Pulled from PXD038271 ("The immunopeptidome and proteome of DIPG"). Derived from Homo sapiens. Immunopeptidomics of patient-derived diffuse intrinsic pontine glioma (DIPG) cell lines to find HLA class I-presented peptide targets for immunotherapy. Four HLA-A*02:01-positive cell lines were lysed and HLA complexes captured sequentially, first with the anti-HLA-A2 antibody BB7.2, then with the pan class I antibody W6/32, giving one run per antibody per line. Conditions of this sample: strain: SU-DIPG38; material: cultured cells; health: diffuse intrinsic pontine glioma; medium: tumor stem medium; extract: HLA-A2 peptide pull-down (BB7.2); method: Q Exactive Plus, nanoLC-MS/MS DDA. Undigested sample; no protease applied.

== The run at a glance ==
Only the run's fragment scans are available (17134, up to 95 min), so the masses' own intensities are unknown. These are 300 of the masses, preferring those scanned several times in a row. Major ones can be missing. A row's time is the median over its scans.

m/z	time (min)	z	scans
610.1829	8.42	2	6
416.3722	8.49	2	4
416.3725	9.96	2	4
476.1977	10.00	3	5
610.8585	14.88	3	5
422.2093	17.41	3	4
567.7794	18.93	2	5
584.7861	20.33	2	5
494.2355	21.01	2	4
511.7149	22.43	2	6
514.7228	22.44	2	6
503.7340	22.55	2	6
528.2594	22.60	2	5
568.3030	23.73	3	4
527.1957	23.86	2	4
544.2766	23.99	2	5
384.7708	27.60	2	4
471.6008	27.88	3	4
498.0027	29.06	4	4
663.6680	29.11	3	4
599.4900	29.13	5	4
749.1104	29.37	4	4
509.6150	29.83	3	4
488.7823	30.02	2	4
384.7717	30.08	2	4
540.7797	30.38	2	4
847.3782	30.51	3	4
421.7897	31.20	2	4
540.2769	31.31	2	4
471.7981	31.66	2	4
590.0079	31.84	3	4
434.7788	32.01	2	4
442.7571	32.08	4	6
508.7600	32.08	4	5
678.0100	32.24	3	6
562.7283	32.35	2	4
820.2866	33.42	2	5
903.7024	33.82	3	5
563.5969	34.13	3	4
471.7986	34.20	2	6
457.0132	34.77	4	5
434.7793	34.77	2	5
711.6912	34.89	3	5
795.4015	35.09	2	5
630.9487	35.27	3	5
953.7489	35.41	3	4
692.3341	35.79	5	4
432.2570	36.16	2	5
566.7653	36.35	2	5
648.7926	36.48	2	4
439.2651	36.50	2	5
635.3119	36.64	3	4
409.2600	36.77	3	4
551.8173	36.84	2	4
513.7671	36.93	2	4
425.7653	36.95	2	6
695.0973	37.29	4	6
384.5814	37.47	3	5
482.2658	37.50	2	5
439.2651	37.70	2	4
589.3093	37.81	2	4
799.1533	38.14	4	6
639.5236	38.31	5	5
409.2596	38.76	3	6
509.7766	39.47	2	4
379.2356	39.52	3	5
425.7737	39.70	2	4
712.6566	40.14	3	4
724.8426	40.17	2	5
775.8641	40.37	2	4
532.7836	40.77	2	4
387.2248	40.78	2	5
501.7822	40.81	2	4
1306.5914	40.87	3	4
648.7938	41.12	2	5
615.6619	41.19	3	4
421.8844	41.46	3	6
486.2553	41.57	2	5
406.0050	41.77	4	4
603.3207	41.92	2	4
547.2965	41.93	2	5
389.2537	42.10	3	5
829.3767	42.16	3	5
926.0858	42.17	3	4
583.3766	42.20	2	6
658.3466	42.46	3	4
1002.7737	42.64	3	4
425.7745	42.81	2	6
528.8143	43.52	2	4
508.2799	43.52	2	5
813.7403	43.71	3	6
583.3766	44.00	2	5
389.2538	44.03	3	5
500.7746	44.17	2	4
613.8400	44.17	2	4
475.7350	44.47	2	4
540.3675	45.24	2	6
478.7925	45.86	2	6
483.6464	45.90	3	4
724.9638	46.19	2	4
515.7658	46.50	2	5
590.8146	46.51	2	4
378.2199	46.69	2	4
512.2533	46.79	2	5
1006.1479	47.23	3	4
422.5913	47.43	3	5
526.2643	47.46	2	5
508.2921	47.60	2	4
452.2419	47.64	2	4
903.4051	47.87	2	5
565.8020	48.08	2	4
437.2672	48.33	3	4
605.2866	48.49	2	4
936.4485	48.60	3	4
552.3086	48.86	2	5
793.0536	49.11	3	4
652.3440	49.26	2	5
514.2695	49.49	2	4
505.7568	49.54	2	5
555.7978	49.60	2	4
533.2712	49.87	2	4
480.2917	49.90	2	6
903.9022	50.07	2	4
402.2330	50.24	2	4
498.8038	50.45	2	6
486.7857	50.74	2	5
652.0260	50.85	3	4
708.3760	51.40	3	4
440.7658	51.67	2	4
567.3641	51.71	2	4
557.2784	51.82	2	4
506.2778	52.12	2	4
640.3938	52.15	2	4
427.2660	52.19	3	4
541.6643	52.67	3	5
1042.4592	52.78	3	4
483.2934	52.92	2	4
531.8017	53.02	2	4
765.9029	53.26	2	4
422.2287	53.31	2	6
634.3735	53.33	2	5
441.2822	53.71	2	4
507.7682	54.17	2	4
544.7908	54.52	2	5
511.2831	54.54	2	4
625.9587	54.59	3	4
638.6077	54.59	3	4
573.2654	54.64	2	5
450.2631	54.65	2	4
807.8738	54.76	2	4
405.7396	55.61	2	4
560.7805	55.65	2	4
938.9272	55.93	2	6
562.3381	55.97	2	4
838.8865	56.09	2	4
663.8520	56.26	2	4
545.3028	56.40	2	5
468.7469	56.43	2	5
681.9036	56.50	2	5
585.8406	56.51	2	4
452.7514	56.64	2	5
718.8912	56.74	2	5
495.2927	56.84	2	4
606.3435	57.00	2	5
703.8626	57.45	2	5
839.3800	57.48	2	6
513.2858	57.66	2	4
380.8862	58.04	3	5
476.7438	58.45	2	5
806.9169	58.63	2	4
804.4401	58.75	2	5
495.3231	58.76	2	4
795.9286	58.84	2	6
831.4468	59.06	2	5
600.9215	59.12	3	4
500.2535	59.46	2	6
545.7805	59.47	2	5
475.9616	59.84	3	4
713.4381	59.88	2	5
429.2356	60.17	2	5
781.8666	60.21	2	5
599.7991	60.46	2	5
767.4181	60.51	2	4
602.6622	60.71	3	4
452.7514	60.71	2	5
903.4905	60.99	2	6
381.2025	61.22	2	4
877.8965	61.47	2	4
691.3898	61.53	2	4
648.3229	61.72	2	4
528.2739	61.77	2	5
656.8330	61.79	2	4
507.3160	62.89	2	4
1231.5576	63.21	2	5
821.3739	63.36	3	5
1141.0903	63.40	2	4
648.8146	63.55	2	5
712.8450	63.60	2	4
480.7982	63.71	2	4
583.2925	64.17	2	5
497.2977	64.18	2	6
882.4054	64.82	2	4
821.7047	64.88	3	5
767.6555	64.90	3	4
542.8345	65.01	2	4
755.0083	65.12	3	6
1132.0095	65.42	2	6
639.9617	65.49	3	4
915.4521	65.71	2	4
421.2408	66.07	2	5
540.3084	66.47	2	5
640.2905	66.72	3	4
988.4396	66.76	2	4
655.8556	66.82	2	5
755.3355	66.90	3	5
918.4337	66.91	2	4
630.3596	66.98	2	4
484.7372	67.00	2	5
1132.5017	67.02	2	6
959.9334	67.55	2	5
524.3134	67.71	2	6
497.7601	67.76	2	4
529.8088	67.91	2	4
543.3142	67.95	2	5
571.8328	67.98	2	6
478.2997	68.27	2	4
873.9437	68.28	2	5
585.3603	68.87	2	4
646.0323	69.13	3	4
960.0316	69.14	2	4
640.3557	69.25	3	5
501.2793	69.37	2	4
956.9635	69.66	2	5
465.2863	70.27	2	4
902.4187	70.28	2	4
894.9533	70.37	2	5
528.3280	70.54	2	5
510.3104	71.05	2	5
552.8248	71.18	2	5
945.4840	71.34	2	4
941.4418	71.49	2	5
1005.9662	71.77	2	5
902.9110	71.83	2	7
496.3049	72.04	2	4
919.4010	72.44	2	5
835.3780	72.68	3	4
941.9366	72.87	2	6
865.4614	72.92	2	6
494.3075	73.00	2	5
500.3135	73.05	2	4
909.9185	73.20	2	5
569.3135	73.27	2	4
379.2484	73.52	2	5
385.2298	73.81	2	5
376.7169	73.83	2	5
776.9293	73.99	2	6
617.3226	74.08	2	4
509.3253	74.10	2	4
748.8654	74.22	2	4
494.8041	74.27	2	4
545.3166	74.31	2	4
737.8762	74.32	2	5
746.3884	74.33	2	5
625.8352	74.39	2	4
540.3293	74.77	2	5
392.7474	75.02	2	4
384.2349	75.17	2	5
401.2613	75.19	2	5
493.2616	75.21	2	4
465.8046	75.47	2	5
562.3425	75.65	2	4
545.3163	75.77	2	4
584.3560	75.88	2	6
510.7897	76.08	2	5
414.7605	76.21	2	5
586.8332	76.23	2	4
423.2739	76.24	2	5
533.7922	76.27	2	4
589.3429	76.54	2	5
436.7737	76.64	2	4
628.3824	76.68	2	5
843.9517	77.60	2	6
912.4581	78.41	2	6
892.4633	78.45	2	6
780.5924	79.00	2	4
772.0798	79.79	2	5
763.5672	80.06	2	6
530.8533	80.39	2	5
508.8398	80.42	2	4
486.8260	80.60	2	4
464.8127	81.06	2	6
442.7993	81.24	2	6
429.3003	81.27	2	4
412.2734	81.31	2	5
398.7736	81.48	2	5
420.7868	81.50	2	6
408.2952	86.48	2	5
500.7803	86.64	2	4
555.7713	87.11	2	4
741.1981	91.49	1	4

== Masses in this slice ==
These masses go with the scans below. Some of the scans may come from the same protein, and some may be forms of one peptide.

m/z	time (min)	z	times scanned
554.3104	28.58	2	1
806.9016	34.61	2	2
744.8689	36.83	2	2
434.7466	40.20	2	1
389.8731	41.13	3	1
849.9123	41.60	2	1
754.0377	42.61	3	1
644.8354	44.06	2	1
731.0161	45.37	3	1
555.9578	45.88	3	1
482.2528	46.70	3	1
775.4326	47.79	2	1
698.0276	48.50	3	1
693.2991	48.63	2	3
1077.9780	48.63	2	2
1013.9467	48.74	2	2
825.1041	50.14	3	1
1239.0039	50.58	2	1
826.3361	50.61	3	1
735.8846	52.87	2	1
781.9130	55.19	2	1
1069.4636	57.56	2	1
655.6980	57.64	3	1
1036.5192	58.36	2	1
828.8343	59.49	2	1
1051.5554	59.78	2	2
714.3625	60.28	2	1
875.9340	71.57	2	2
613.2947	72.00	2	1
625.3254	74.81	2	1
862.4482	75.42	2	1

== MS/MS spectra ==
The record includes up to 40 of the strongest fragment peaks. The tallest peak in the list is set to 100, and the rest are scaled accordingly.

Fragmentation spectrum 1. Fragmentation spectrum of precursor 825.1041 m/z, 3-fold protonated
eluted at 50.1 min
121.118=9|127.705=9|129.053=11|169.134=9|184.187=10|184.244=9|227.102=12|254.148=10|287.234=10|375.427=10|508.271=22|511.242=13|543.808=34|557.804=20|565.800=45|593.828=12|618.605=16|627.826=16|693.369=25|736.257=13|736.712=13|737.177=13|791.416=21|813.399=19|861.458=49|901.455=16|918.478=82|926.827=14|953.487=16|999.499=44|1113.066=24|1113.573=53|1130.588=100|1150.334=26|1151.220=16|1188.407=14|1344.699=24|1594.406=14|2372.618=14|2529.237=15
Possible sequences:
1. LVTHQNPAGPVASAPELESKESVL (fairly confident)
Protein: Neutral amino acid transporter A (SLC1A4, P43007)
Fragment matches:
ion	m/z
y7	791.416
y10	1130.588
y10++	565.800
b6	693.369
b8	861.458
b9	918.478
b10++	508.271
b11++	557.804
y10-NH3	1113.573
b9-NH3	901.455
b22-H2O++	1113.066
PE internal	227.102
GPV internal	254.148

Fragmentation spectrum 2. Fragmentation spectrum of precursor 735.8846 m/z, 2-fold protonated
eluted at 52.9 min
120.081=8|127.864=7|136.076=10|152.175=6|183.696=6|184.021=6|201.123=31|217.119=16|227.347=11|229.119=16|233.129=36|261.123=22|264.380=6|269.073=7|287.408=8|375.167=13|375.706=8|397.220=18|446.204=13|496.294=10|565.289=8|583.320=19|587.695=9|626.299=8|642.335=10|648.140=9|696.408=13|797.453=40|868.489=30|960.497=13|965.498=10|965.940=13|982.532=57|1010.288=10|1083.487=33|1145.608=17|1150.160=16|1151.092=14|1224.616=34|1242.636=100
Possible sequences:
1. VEPYNATLSVHQL (confident)
Protein: Tubulin beta chain (TUBB, P07437) (or a close relative)
Fragment matches:
ion	m/z
y3	397.220
y5	583.320
y6	696.408
y7	797.453
y8	868.489
y9	982.532
b2	229.119
y9-NH3	965.498
a2	201.123
PY-CO internal	233.129
PY internal	261.123
PYN internal	375.167
PYNA internal	446.204
imm. Y	136.076

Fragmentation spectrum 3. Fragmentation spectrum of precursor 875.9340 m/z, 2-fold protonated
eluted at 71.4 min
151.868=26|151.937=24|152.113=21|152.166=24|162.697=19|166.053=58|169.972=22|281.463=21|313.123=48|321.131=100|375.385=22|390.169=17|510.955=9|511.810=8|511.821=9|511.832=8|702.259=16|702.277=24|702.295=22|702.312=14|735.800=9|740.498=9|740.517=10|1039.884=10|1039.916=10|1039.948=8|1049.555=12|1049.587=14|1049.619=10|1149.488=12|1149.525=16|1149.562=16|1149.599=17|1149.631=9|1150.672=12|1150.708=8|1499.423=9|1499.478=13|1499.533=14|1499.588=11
Possible sequences:
1. KEPELLEPIPYEFM[+15.9949] (tentative)
Protein: Large ribosomal subunit protein eL21 (RPL21, P46778), if the peptide is right
Fragment matches:
ion	m/z
y1	166.053
y2	313.123
y5	702.277
b9	1049.587

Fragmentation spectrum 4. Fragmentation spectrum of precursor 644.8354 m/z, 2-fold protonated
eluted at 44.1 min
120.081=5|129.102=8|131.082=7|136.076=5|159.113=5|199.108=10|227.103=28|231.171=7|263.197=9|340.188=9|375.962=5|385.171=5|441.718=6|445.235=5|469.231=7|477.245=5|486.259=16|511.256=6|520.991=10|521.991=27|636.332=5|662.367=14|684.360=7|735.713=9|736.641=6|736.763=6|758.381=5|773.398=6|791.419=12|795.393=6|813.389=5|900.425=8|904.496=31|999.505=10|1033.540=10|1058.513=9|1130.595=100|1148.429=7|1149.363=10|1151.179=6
Possible sequences:
1. SAPELESKESVL (confident)
Protein: Neutral amino acid transporter A (SLC1A4, P43007)
Fragment matches:
ion	m/z
y2	231.171
y6	662.367
y7	791.419
y8	904.496
y9	1033.540
y10	1130.595
b4	385.171
b10	1058.513
y7-H2O	773.398
a2	131.082
p-NH3++	636.332
PE-CO internal	199.108
PE internal	227.103
PEL internal	340.188
PELE internal	469.231
PELESK internal	684.360

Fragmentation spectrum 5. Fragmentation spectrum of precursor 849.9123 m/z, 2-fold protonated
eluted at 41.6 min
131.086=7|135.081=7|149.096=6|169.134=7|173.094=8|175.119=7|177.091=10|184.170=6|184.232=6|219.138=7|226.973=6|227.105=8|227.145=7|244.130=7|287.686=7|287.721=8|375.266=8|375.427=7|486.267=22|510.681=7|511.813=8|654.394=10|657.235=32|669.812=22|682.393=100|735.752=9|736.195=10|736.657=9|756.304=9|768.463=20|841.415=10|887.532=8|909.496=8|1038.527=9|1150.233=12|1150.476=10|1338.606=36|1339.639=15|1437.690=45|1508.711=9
Possible sequences:
1. LRTDPVPEEGEDVAAT (fairly confident)
Protein: Tumor protein D52 (TPD52, P55327)
Fragment matches:
ion	m/z
b4	486.267
b6	682.393
b12	1338.606
b12++	669.812
b13	1437.690
b14	1508.711
y2-H2O	173.094
y3-H2O	244.130
a6	654.394
p-NH3++	841.415
PE internal	227.105
PEEGED internal	657.235

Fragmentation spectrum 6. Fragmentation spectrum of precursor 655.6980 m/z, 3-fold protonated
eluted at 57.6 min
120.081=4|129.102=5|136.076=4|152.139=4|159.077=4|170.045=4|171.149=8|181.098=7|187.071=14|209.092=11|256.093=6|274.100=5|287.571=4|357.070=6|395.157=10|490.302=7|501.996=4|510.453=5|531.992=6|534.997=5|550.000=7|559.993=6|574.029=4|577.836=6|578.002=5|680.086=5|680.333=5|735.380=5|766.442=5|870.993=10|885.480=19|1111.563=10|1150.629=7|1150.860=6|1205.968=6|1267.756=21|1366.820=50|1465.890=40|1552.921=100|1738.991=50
Possible sequences:
1. EPGESVVIRIPVIRQGDT (fairly confident)
Protein: FRAS1-related extracellular matrix protein 2 (FREM2, Q5SZK8)
Fragment matches:
ion	m/z
y8	885.480
y10++	577.836
y11	1267.756
y12	1366.820
y13	1465.890
y14	1552.921
y16	1738.991
b2-H2O	209.092
b4-H2O	395.157
b7-H2O	680.333
GE-CO internal	159.077
GE internal	187.071

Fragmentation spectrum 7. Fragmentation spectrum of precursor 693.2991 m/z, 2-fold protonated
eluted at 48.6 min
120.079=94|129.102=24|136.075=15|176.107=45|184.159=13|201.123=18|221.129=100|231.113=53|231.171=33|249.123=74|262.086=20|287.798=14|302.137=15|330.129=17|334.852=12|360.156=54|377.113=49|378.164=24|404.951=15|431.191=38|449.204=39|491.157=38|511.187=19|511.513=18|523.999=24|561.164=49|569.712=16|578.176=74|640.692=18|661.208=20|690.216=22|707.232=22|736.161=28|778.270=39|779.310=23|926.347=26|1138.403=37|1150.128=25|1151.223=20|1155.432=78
Possible sequences:
1. FTEAESNM[+15.9949]NDLV (confident)
Protein: Tubulin beta chain (TUBB, P07437) (or a close relative)
Fragment matches:
ion	m/z
y2	231.171
b2	249.123
b3	378.164
b4	449.204
b7	779.310
b8	926.347
b10	1155.432
b2-H2O	231.113
b3-H2O	360.156
b4-H2O	431.191
b10-NH3	1138.403
a2	221.129
NM[+15.9949] internal	262.086
TEA internal	302.137
EAE internal	330.129
M[+15.9949]ND internal	377.113
NM[+15.9949]ND internal	491.157
imm. F	120.079

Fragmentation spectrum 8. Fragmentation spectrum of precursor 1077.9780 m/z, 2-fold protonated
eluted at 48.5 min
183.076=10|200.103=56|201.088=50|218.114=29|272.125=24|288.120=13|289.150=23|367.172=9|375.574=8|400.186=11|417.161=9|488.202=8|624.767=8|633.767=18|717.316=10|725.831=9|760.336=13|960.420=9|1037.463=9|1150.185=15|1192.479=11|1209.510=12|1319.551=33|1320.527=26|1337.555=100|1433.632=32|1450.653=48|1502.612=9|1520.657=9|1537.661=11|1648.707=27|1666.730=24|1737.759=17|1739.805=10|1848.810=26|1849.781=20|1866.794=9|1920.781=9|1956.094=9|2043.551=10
Possible sequences:
1. QTHPELDTDGDGALSEAEAQA (confident)
Protein: Glucosidase 2 subunit beta (PRKCSH, P14314)
Fragment matches:
ion	m/z
y2	218.114
y3	289.150
b3	367.172
b9	1037.463
b11	1209.510
b12++	633.767
b13	1337.555
b14	1450.653
b14++	725.831
b15	1537.661
b16	1666.730
b17	1737.759
b18	1866.794
y2-H2O	200.103
y2-NH3	201.088
y3-NH3	272.125
y4-H2O	400.186
b11-NH3	1192.479
b12-H2O++	624.767
b13-H2O	1319.551
b13-NH3	1320.527
b14-NH3	1433.632
b14-NH3++	717.316
b15-NH3	1520.657
b15-H2O++	760.336
b16-H2O	1648.707
b18-H2O	1848.810
b18-NH3	1849.781
b19-NH3	1920.781
b19-H2O++	960.420
SEA internal	288.120
SEAE internal	417.161

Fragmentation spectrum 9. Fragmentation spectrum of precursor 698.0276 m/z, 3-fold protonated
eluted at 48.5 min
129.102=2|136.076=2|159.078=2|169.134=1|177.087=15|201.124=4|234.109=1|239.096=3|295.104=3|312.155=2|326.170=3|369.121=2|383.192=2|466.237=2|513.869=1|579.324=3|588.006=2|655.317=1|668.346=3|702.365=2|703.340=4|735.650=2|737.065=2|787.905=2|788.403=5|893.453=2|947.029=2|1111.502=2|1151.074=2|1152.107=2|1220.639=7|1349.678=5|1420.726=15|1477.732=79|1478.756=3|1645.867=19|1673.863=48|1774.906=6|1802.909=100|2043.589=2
Possible sequences:
1. TAGVHIIREQDEAGPVEISA (confident)
Protein: Hepatic and glial cell adhesion molecule (HEPACAM, Q14CZ8)
Fragment matches:
ion	m/z
y2	177.087
b5	466.237
b6	579.324
b11	1220.639
b12	1349.678
b13	1420.726
b14	1477.732
b15++	787.905
b16	1673.863
b17	1802.909
y2-H2O	159.078
b17-NH3++	893.453
a16	1645.867
a17	1774.906
IS internal	201.124
PVE internal	326.170
GPVE internal	383.192

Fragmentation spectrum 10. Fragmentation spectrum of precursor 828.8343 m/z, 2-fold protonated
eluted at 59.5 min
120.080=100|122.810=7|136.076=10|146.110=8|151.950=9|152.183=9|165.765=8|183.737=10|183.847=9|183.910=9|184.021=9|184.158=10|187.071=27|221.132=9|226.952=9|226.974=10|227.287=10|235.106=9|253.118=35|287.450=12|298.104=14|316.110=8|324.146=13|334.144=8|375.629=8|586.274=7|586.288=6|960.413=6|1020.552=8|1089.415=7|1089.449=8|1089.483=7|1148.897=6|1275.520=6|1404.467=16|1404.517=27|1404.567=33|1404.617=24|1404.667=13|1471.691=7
Possible sequences:
1. HWYVGEGMEEGEFS (fairly confident)
Protein: Tubulin alpha-1B chain (TUBA1B, P68363) (or a close relative)
Fragment matches:
ion	m/z
y2	253.118
b2	324.146
b4	586.274
b8	960.413
b9	1089.449
b11	1275.520
b12	1404.567
y2-H2O	235.106
GE internal	187.071
imm. F	120.080
imm. Y	136.076

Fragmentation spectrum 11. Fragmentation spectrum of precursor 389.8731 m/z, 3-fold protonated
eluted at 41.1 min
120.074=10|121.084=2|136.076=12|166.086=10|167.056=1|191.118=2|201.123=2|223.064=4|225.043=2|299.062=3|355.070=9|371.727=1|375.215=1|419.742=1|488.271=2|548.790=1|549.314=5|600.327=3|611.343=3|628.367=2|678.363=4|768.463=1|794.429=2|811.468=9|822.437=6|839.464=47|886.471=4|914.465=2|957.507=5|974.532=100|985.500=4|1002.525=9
Possible sequences:
1. AFRPRPNYF (confident)
Protein: Ganglioside-induced differentiation-associated protein 1 (GDAP1, Q8TB36)
Fragment matches:
ion	m/z
y1	166.086
y8++	548.790
b3	375.215
b5	628.367
b7	839.464
b8	1002.525
b5-NH3	611.343
b7-NH3	822.437
b8-NH3	985.500
a2	191.118
a7	811.468
a8	974.532
imm. Y	136.076

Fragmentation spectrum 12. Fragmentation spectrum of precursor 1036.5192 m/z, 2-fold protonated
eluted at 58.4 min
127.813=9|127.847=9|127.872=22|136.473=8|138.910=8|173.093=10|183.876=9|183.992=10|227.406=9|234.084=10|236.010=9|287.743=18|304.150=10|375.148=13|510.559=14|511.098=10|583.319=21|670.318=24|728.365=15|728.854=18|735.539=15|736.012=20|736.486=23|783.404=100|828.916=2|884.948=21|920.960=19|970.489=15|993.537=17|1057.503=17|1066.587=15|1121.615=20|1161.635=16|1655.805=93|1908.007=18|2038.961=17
Possible sequences:
1. AEPRSEIPLQEQNYLAVD (fairly confident)
Protein: Protein NOXP20 (FAM114A1, Q8IWE2)
Fragment matches:
ion	m/z
y3	304.150
b6	670.318
b7	783.404
b9	993.537
b14	1655.805
b15++	884.948
a2	173.093
PRSEI internal	583.319

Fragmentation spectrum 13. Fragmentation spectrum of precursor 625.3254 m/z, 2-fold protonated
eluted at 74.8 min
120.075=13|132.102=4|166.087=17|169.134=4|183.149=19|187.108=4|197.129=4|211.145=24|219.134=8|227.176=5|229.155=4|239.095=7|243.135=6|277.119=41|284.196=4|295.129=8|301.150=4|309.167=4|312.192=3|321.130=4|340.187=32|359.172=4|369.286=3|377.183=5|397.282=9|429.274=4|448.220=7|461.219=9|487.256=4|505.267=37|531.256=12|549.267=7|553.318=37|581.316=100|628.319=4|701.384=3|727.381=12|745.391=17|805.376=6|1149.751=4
Possible sequences:
1. FTQATPVPLEF (confident)
Protein: Protein PRRC1 (PRRC1, Q96M27)
Fragment matches:
ion	m/z
y1	166.087
y2	295.129
y4	505.267
y6	701.384
b3	377.183
b4	448.220
b5	549.267
b7	745.391
y2-H2O	277.119
y4-H2O	487.256
b3-H2O	359.172
b5-H2O	531.256
b7-H2O	727.381
TQA internal	301.150
PLE internal	340.187

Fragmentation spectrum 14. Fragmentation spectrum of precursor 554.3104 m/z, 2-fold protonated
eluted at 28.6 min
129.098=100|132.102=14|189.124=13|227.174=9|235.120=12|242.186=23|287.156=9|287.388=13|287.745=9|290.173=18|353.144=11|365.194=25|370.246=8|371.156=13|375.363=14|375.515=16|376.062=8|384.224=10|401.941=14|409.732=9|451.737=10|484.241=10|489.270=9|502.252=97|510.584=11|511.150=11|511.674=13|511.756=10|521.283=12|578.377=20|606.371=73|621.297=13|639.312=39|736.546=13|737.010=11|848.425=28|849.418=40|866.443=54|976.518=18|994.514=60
Possible sequences:
1. LKQVHPDTGI (confident)
Protein: Histone H2B type 1-D (H2BC5, P58876) (or a close relative)
Fragment matches:
ion	m/z
y1	132.102
y2	189.124
y3	290.173
y5	502.252
y6	639.312
y8	866.443
y9	994.514
b2	242.186
b3	370.246
b5	606.371
b7++	409.732
b9	976.518
y5-H2O	484.241
y6-H2O	621.297
y8-H2O	848.425
y8-NH3	849.418
b8-NH3++	451.737
a5	578.377
HP internal	235.120
QVH internal	365.194
PDTG internal	371.156

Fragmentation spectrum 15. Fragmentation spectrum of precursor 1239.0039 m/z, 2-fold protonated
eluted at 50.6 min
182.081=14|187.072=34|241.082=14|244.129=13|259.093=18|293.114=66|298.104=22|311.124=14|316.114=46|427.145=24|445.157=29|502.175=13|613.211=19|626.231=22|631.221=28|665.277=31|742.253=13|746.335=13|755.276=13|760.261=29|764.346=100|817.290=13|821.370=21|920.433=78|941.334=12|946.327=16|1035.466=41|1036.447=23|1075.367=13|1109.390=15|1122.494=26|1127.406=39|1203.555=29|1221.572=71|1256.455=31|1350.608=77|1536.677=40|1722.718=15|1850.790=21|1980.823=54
Possible sequences:
1. KDYEEVGVDSVEGEGEEEGEEY (confident)
Protein: Tubulin alpha-1B chain (TUBA1B, P68363) (or a close relative)
Fragment matches:
ion	m/z
y1	182.081
y2	311.124
y5	626.231
y6	755.276
y8	941.334
y10	1127.406
y11	1256.455
b2	244.129
b5	665.277
b6	764.346
b7	821.370
b8	920.433
b9	1035.466
b10	1122.494
b11	1221.572
b12	1350.608
b14	1536.677
b16	1722.718
b18	1980.823
y2-H2O	293.114
y10-H2O	1109.390
b6-H2O	746.335
b11-H2O	1203.555
EG internal	187.072
EE-H2O internal	241.082
EE internal	259.093
EGE-H2O internal	298.104
EGE internal	316.114
EGEE internal	445.157

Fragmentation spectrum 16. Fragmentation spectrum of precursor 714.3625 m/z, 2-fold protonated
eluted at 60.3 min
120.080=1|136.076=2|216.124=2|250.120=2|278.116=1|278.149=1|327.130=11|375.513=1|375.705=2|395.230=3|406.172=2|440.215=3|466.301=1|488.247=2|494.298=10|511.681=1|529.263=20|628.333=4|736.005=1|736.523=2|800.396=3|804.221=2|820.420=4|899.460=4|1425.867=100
Possible sequences:
1. NYQPPTVVPGGDLA (fairly confident)
Protein: Tubulin alpha-1B chain (TUBA1B, P68363) (or a close relative)
Fragment matches:
ion	m/z
y6	529.263
y7	628.333
b2	278.116
b3	406.172
b7	800.396
b8	899.460
a2	250.120
PGGD internal	327.130
PPTV internal	395.230
PGGDL internal	440.215
PPTVV internal	494.298
imm. Y	136.076

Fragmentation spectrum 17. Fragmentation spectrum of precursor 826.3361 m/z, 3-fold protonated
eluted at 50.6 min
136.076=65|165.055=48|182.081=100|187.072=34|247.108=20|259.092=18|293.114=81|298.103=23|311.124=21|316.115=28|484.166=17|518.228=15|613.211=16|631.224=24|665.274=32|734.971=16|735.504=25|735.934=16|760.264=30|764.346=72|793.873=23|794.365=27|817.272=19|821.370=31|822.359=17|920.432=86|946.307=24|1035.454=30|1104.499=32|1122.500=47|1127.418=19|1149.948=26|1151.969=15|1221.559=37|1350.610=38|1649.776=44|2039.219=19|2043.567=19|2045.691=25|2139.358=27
Same neutral mass as scan 15, at another charge and at about the same time. Recurring here: scan 15's b8, b9, b10, b11, b12, y1, y2 and y10.
Possible sequences:
1. KDYEEVGVDSVEGEGEEEGEEY (fairly confident)
Protein: Tubulin alpha-1B chain (TUBA1B, P68363) (or a close relative)
Fragment matches:
ion	m/z
y1	182.081
y2	311.124
y10	1127.418
b5	665.274
b6	764.346
b7	821.370
b8	920.432
b9	1035.454
b9++	518.228
b10	1122.500
b11	1221.559
b12	1350.610
y2-H2O	293.114
b10-H2O	1104.499
EG internal	187.072
EE internal	259.092
EGE-H2O internal	298.103
EGE internal	316.115
imm. Y	136.076

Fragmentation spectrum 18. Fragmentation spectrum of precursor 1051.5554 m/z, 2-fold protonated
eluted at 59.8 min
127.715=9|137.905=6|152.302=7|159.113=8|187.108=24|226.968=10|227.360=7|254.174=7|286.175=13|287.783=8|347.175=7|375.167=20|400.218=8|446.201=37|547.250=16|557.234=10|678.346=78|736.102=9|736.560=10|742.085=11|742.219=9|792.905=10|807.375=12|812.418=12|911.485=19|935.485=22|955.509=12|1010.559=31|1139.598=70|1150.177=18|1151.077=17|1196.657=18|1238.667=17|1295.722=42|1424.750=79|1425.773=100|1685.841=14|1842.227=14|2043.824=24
Possible sequences:
1. SVVPSPKVSDTVVEPYNATL (fairly confident)
Protein: Tubulin beta chain (TUBB, P07437) (or a close relative)
Fragment matches:
ion	m/z
y6	678.346
b2	187.108
b3	286.175
b12	1196.657
b13	1295.722
b14	1424.750
b18++	935.485
y4-H2O	400.218
a2	159.113
PYN internal	375.167
PYNA internal	446.201
PYNAT internal	547.250

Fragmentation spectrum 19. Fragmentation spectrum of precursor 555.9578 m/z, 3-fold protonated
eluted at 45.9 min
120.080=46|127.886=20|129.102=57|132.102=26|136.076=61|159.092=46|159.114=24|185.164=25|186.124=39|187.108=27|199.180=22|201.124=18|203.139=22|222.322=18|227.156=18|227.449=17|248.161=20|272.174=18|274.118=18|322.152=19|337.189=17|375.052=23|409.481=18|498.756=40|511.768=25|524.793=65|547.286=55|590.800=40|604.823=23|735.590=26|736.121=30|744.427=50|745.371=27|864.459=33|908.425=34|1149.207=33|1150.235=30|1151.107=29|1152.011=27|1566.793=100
Possible sequences:
1. VSWLSPHDPNSVVTK (confident)
Protein: Polyglutamine-binding protein 1 (PQBP1, O60828)
Fragment matches:
ion	m/z
y2	248.161
y7	744.427
y9++	498.756
y10++	547.286
y11++	590.800
y14	1566.793
b2	187.108
y1-H2O	129.102
a2	159.114
SPH internal	322.152
imm. W	159.092

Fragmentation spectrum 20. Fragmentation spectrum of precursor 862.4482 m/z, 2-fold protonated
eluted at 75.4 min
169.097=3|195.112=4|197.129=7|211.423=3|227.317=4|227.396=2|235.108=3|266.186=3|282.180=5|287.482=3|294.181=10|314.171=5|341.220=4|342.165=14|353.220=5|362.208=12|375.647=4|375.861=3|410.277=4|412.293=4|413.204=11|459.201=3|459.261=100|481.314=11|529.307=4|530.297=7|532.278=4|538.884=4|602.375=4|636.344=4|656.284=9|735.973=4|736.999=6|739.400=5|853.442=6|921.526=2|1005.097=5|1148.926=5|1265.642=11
Possible sequences:
1. [+42.0106]-ADLANEEKPAIAPPVF (fairly confident)
Protein: Ran-binding protein 3 (RANBP3, Q9H6Z4)
Fragment matches:
ion	m/z
y3	362.208
y4	459.261
y5	530.297
b3	342.165
b4	413.204
b6	656.284
b12	1265.642
y14-H2O++	739.400
a3	314.171
p-H2O++	853.442
PA internal	169.097
PP internal	195.112
PV internal	197.129
PAI internal	282.180
PPV internal	294.181
PAIA internal	353.220
KPAI internal	410.277

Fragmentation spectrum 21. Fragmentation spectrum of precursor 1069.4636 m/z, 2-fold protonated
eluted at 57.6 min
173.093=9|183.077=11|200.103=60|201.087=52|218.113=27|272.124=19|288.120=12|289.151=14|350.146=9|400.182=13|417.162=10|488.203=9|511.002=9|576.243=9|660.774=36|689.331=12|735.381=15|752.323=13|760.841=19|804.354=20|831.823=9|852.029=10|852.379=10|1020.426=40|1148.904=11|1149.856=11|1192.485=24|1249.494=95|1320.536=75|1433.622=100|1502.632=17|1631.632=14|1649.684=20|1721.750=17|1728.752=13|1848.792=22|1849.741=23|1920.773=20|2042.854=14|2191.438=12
Against scan 8, this peptide measures about 17.03 Da lighter. Recurring here: that scan's y2 and y3. Shifted by that mass: that scan's b3 to 350.146, b9 to 1020.426, b11 to 1192.485, b13 to 1320.536, b14 to 1433.622.
Possible sequences:
1. [-17.0265]-QTHPELDTDGDGALSEAEAQA (confident)
Protein: Glucosidase 2 subunit beta (PRKCSH, P14314)
Fragment matches:
ion	m/z
y2	218.113
y3	289.151
b3	350.146
b5	576.243
b6	689.331
b7	804.354
b9	1020.426
b11	1192.485
b12	1249.494
b13	1320.536
b13++	660.774
b14	1433.622
b15++	760.841
b16	1649.684
y2-H2O	200.103
y2-NH3	201.087
y3-NH3	272.124
y4-H2O	400.182
b15-H2O	1502.632
b15-NH3++	752.323
SEA internal	288.120
SEAE internal	417.162

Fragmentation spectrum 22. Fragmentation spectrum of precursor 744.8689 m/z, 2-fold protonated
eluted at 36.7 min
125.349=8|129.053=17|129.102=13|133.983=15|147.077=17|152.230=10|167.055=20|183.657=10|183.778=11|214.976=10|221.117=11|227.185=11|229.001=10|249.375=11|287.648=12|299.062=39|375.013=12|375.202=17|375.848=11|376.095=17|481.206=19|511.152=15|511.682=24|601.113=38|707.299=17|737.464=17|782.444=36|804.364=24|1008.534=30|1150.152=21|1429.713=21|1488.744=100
Possible sequences:
1. [+42.0106]-ATEHPEPPKAELQ (fairly confident)
Protein: Splicing factor 3B subunit 2 (SF3B2, Q13435)
Fragment matches:
ion	m/z
y1	147.077
y7	782.444
y9	1008.534
b4	481.206
b6	707.299
b7	804.364
p	1488.744

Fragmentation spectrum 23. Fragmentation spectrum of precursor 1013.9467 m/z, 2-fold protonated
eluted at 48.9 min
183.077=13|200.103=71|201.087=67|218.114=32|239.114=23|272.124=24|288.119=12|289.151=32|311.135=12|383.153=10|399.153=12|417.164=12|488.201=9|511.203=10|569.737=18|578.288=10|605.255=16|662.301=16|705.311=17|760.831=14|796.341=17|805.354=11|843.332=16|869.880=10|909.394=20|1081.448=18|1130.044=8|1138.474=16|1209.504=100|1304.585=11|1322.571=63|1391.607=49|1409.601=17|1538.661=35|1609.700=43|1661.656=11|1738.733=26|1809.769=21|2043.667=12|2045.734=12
Against scan 8, this peptide measures about 128.06 Da lighter. Recurring here: scan 8's y2 and y3. Shifted by that mass, divided by the ion's charge: that scan's b3 to 239.114 (b2 here), b9 to 909.394 (b8 here), b11 to 1081.448 (b10 here), b12++ to 569.737 (b11++ here), b13 to 1209.504 (b12 here).
Possible sequences:
1. THPELDTDGDGALSEAEAQA (confident)
Protein: Glucosidase 2 subunit beta (PRKCSH, P14314)
Fragment matches:
ion	m/z
y2	218.114
y3	289.151
y7	705.311
b2	239.114
b5	578.288
b8	909.394
b10	1081.448
b11	1138.474
b11++	569.737
b12	1209.504
b12++	605.255
b15	1538.661
b16	1609.700
b16++	805.354
b17	1738.733
b17++	869.880
b18	1809.769
y2-H2O	200.103
y2-NH3	201.087
y3-NH3	272.124
b13-H2O	1304.585
b14-H2O	1391.607
b15-H2O++	760.831
b16-H2O++	796.341
SEA internal	288.119
SEAE internal	417.164

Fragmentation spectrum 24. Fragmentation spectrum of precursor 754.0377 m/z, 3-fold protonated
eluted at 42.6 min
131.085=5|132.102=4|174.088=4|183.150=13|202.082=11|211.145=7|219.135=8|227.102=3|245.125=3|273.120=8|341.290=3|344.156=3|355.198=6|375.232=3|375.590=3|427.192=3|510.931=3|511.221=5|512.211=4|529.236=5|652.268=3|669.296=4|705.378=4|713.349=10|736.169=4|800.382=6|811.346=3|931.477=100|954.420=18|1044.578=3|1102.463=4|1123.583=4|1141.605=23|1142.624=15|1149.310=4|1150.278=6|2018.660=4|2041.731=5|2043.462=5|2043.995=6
Possible sequences:
1. NSAANASATTTEPLPEKTQESL (fairly confident)
Protein: Tumor protein D52 (TPD52, P55327)
Fragment matches:
ion	m/z
y1	132.102
y2	219.135
y6	705.378
y8	931.477
y10	1141.605
b2	202.082
b3	273.120
b4	344.156
b6	529.236
b6-H2O	511.221
b6-NH3	512.211
b8-H2O	669.296
b12-NH3	1102.463
a2	174.088
a3	245.125
PL-CO internal	183.150
PL internal	211.145
EP internal	227.102
PEK internal	355.198
PEKTQE internal	713.349

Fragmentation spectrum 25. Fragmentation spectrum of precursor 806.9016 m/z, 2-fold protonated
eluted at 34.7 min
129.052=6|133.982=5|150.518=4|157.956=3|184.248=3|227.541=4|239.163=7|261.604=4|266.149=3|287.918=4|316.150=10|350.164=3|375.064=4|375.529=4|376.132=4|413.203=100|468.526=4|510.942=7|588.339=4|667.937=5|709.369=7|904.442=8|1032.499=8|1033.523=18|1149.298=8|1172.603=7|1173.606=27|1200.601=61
Possible sequences:
1. SPEPARAPPEPAPPAE (fairly confident)
Protein: Matrix-remodeling-associated protein 7 (MXRA7, P84157)
Fragment matches:
ion	m/z
y3	316.150
y4	413.203
y9	904.442
b7	709.369
b12	1200.601
a12	1172.603
APP internal	266.149

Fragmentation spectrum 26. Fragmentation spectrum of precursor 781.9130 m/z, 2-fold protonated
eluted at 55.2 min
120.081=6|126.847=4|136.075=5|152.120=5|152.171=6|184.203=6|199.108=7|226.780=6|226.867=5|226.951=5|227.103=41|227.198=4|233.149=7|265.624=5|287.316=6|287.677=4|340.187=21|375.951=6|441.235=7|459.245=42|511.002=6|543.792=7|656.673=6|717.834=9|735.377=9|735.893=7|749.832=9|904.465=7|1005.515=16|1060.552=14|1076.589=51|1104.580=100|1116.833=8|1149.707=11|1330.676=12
Possible sequences:
1. GSQQYRALTVPELT (fairly confident)
Protein: Tubulin beta chain (TUBB, P07437) (or a close relative)
Fragment matches:
ion	m/z
y2	233.149
y4	459.245
b8	904.465
b9	1005.515
b10	1104.580
b12	1330.676
y4-H2O	441.235
b10-H2O++	543.792
a10	1076.589
PE-CO internal	199.108
PE internal	227.103
PEL internal	340.187
imm. Y	136.075

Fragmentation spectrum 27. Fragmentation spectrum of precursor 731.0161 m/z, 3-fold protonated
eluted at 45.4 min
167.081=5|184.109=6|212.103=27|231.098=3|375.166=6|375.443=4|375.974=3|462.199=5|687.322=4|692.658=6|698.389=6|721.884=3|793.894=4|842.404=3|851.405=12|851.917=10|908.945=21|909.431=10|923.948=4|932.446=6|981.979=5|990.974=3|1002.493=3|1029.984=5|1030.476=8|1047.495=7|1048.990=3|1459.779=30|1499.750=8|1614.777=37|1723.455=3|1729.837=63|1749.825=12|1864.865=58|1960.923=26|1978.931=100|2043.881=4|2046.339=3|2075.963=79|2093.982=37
Possible sequences:
1. PNYSPQRFPNAQRAFADDP (fairly confident)
Protein: Large proline-rich protein BAG6 (BAG6, P46379)
Fragment matches:
ion	m/z
y2	231.098
y15	1729.837
y16++	908.945
y18	2093.982
y18++	1047.495
b2	212.103
b3	375.166
b4	462.199
b6	687.322
b17	1960.923
b18	2075.963
y14-H2O	1614.777
b18-NH3++	1029.984
a2	184.109

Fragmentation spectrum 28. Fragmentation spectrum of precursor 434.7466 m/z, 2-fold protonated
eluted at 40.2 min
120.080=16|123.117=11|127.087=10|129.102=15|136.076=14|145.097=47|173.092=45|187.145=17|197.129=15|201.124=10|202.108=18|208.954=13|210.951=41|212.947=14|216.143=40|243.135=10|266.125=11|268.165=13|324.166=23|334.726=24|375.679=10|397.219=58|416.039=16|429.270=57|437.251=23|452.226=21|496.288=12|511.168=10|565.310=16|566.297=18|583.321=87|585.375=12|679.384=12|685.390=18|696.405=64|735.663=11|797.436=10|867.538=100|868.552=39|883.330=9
Against scan 2, this peptide measures about 602.28 Da lighter. The peaks in common include scan 2's y3, y5 and y6.
Possible sequences:
1. ATLSVHQL (confident)
Protein: Tubulin beta chain (TUBB, P07437) (or a close relative)
Fragment matches:
ion	m/z
y3	397.219
y4	496.288
y5	583.321
y6	696.405
b2	173.092
y2-NH3	243.135
y5-H2O	565.310
y5-NH3	566.297
y6-NH3	679.384
b3-H2O	268.165
a2	145.097
SVH internal	324.166
LSVH internal	437.251
SVHQ internal	452.226

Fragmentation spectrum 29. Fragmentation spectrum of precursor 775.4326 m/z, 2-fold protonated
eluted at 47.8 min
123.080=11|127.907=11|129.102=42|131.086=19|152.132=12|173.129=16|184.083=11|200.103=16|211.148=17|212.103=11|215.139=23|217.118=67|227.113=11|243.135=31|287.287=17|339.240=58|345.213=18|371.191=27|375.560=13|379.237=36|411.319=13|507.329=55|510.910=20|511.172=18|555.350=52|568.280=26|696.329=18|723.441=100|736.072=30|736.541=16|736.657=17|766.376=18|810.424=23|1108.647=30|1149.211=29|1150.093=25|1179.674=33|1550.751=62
Possible sequences:
1. LEQASANIPAPLKPT (confident)
Protein: Mediator of RNA polymerase II transcription subunit 28 (MED28, Q9H204)
Fragment matches:
ion	m/z
y2	217.118
y3	345.213
y5	555.350
y7	723.441
y11	1108.647
y12	1179.674
b2	243.135
b3	371.191
b7-H2O	696.329
a2	215.139
PLK internal	339.240
IPAP internal	379.237
PAPLK internal	507.329

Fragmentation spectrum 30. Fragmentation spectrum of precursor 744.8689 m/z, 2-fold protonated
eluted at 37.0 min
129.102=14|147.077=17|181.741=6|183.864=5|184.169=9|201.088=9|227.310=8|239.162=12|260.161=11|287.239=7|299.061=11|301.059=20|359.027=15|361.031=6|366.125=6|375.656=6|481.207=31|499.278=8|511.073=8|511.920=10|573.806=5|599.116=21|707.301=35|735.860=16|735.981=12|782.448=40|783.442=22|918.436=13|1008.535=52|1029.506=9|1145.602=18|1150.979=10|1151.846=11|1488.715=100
The same precursor as scan 22 and at about the same time. The peaks in common include that scan's b4, b6, y1, y7 and y9.
Possible sequences:
1. [+42.0106]-ATEHPEPPKAELQ (confident)
Protein: Splicing factor 3B subunit 2 (SF3B2, Q13435)
Fragment matches:
ion	m/z
y1	147.077
y2	260.161
y7	782.448
y9	1008.535
y10	1145.602
b4	481.207
b6	707.301
b9	1029.506
p-H2O++	735.860

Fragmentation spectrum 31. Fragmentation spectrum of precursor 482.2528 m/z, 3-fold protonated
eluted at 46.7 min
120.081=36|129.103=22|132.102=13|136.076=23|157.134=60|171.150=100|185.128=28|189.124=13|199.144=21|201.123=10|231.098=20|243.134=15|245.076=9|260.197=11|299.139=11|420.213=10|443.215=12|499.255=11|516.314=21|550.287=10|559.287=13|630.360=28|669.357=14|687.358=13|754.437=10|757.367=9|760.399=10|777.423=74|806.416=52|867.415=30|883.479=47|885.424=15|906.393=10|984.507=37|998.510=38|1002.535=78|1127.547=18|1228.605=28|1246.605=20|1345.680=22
Possible sequences:
1. VVEDPVHGIHLET (confident)
Protein: Protein PRRC1 (PRRC1, Q96M27)
Fragment matches:
ion	m/z
y4	499.255
y6	669.357
y7	806.416
y9	1002.535
y10++	559.287
y11	1246.605
y12	1345.680
b2	199.144
b4	443.215
y2-H2O	231.098
y10-H2O++	550.287
y11-H2O	1228.605
a2	171.150
LE internal	243.134
ED internal	245.076

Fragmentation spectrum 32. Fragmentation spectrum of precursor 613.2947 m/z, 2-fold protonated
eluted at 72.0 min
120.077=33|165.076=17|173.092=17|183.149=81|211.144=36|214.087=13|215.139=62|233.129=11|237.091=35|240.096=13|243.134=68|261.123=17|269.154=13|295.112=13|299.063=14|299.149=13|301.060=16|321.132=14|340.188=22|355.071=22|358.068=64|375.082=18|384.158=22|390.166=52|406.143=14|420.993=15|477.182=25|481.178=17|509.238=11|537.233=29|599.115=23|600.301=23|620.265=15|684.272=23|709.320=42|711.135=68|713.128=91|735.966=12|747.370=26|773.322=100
Possible sequences:
1. LEPIPYEFM[+15.9949]A (confident)
Protein: Large ribosomal subunit protein eL21 (RPL21, P46778)
Fragment matches:
ion	m/z
y2	237.091
y3	384.158
y6	773.322
b2	243.134
b3	340.188
y2-CH4SO	173.092
y6-CH4SO	709.320
a2	215.139
PYE internal	390.166
PYEF internal	537.233
PIPYE internal	600.301
PYEFM[+15.9949] internal	684.272
PIPYEF internal	747.370

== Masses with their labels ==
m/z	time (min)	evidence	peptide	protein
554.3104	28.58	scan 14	LKQVHPDTGI	H2BC5 (or a close relative)
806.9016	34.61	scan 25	SPEPARAPPEPAPPAE	MXRA7
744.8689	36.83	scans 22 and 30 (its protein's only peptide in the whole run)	[+42.0106]-ATEHPEPPKAELQ	SF3B2 (rests on one peptide)
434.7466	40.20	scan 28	ATLSVHQL	TUBB (or a close relative)
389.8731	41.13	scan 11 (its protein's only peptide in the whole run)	AFRPRPNYF	GDAP1 (rests on one peptide)
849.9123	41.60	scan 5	LRTDPVPEEGEDVAAT	TPD52
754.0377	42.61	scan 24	NSAANASATTTEPLPEKTQESL	TPD52
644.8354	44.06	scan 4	SAPELESKESVL	SLC1A4
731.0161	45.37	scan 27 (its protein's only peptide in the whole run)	PNYSPQRFPNAQRAFADDP	BAG6 (rests on one peptide)
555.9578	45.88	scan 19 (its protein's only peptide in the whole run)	VSWLSPHDPNSVVTK	PQBP1 (rests on one peptide)
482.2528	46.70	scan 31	VVEDPVHGIHLET	PRRC1
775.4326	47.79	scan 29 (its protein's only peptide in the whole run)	LEQASANIPAPLKPT	MED28 (rests on one peptide)
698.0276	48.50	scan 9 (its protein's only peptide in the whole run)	TAGVHIIREQDEAGPVEISA	HEPACAM (rests on one peptide)
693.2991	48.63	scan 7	FTEAESNM[+15.9949]NDLV	TUBB (or a close relative)
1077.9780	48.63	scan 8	QTHPELDTDGDGALSEAEAQA	PRKCSH
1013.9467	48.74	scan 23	THPELDTDGDGALSEAEAQA	PRKCSH
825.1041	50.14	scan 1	LVTHQNPAGPVASAPELESKESVL	SLC1A4
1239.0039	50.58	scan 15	KDYEEVGVDSVEGEGEEEGEEY	TUBA1B (or a close relative)
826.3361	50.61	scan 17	KDYEEVGVDSVEGEGEEEGEEY	TUBA1B (or a close relative)
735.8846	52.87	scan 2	VEPYNATLSVHQL	TUBB (or a close relative)
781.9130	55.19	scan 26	GSQQYRALTVPELT	TUBB (or a close relative)
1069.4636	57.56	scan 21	[-17.0265]-QTHPELDTDGDGALSEAEAQA	PRKCSH
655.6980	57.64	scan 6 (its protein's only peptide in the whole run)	EPGESVVIRIPVIRQGDT	FREM2 (rests on one peptide)
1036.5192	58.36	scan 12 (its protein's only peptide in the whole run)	AEPRSEIPLQEQNYLAVD	FAM114A1 (rests on one peptide)
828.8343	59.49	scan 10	HWYVGEGMEEGEFS	TUBA1B (or a close relative)
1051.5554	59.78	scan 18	SVVPSPKVSDTVVEPYNATL	TUBB (or a close relative)
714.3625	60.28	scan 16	NYQPPTVVPGGDLA	TUBA1B (or a close relative)
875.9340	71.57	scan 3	KEPELLEPIPYEFM[+15.9949] (uncertain)	RPL21, if the peptide is right
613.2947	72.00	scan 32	LEPIPYEFM[+15.9949]A	RPL21
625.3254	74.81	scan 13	FTQATPVPLEF	PRRC1
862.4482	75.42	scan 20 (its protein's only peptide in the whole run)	[+42.0106]-ADLANEEKPAIAPPVF	RANBP3 (rests on one peptide)

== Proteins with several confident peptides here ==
- Scans 1 and 4: 2 peptides of Neutral amino acid transporter A (SLC1A4, P43007). These scans cover residues 509-532 of its 532 residues.
- Scans 2, 7, 18, 26 and 28: 5 peptides of Tubulin beta chain (TUBB, P07437). These scans cover residues 168-192, 277-290 and 408-419 of its 444 residues. Each could also come from a close relative.
- Scans 5 and 24: 2 peptides of Tumor protein D52 (TPD52, P55327). These scans cover residues 49-64 and 203-224 of its 224 residues.
- Scans 8, 21 and 23: 2 peptides of Glucosidase 2 subunit beta (PRKCSH, P14314). These scans cover residues 235-255 of its 528 residues.
- Scans 10, 15, 16 and 17: 3 peptides of Tubulin alpha-1B chain (TUBA1B, P68363). These scans cover residues 356-369, 406-419 and 430-451 of its 451 residues. Each could also come from a close relative.
- Scans 13 and 31: 2 peptides of Protein PRRC1 (PRRC1, Q96M27). These scans cover residues 350-373 of its 445 residues.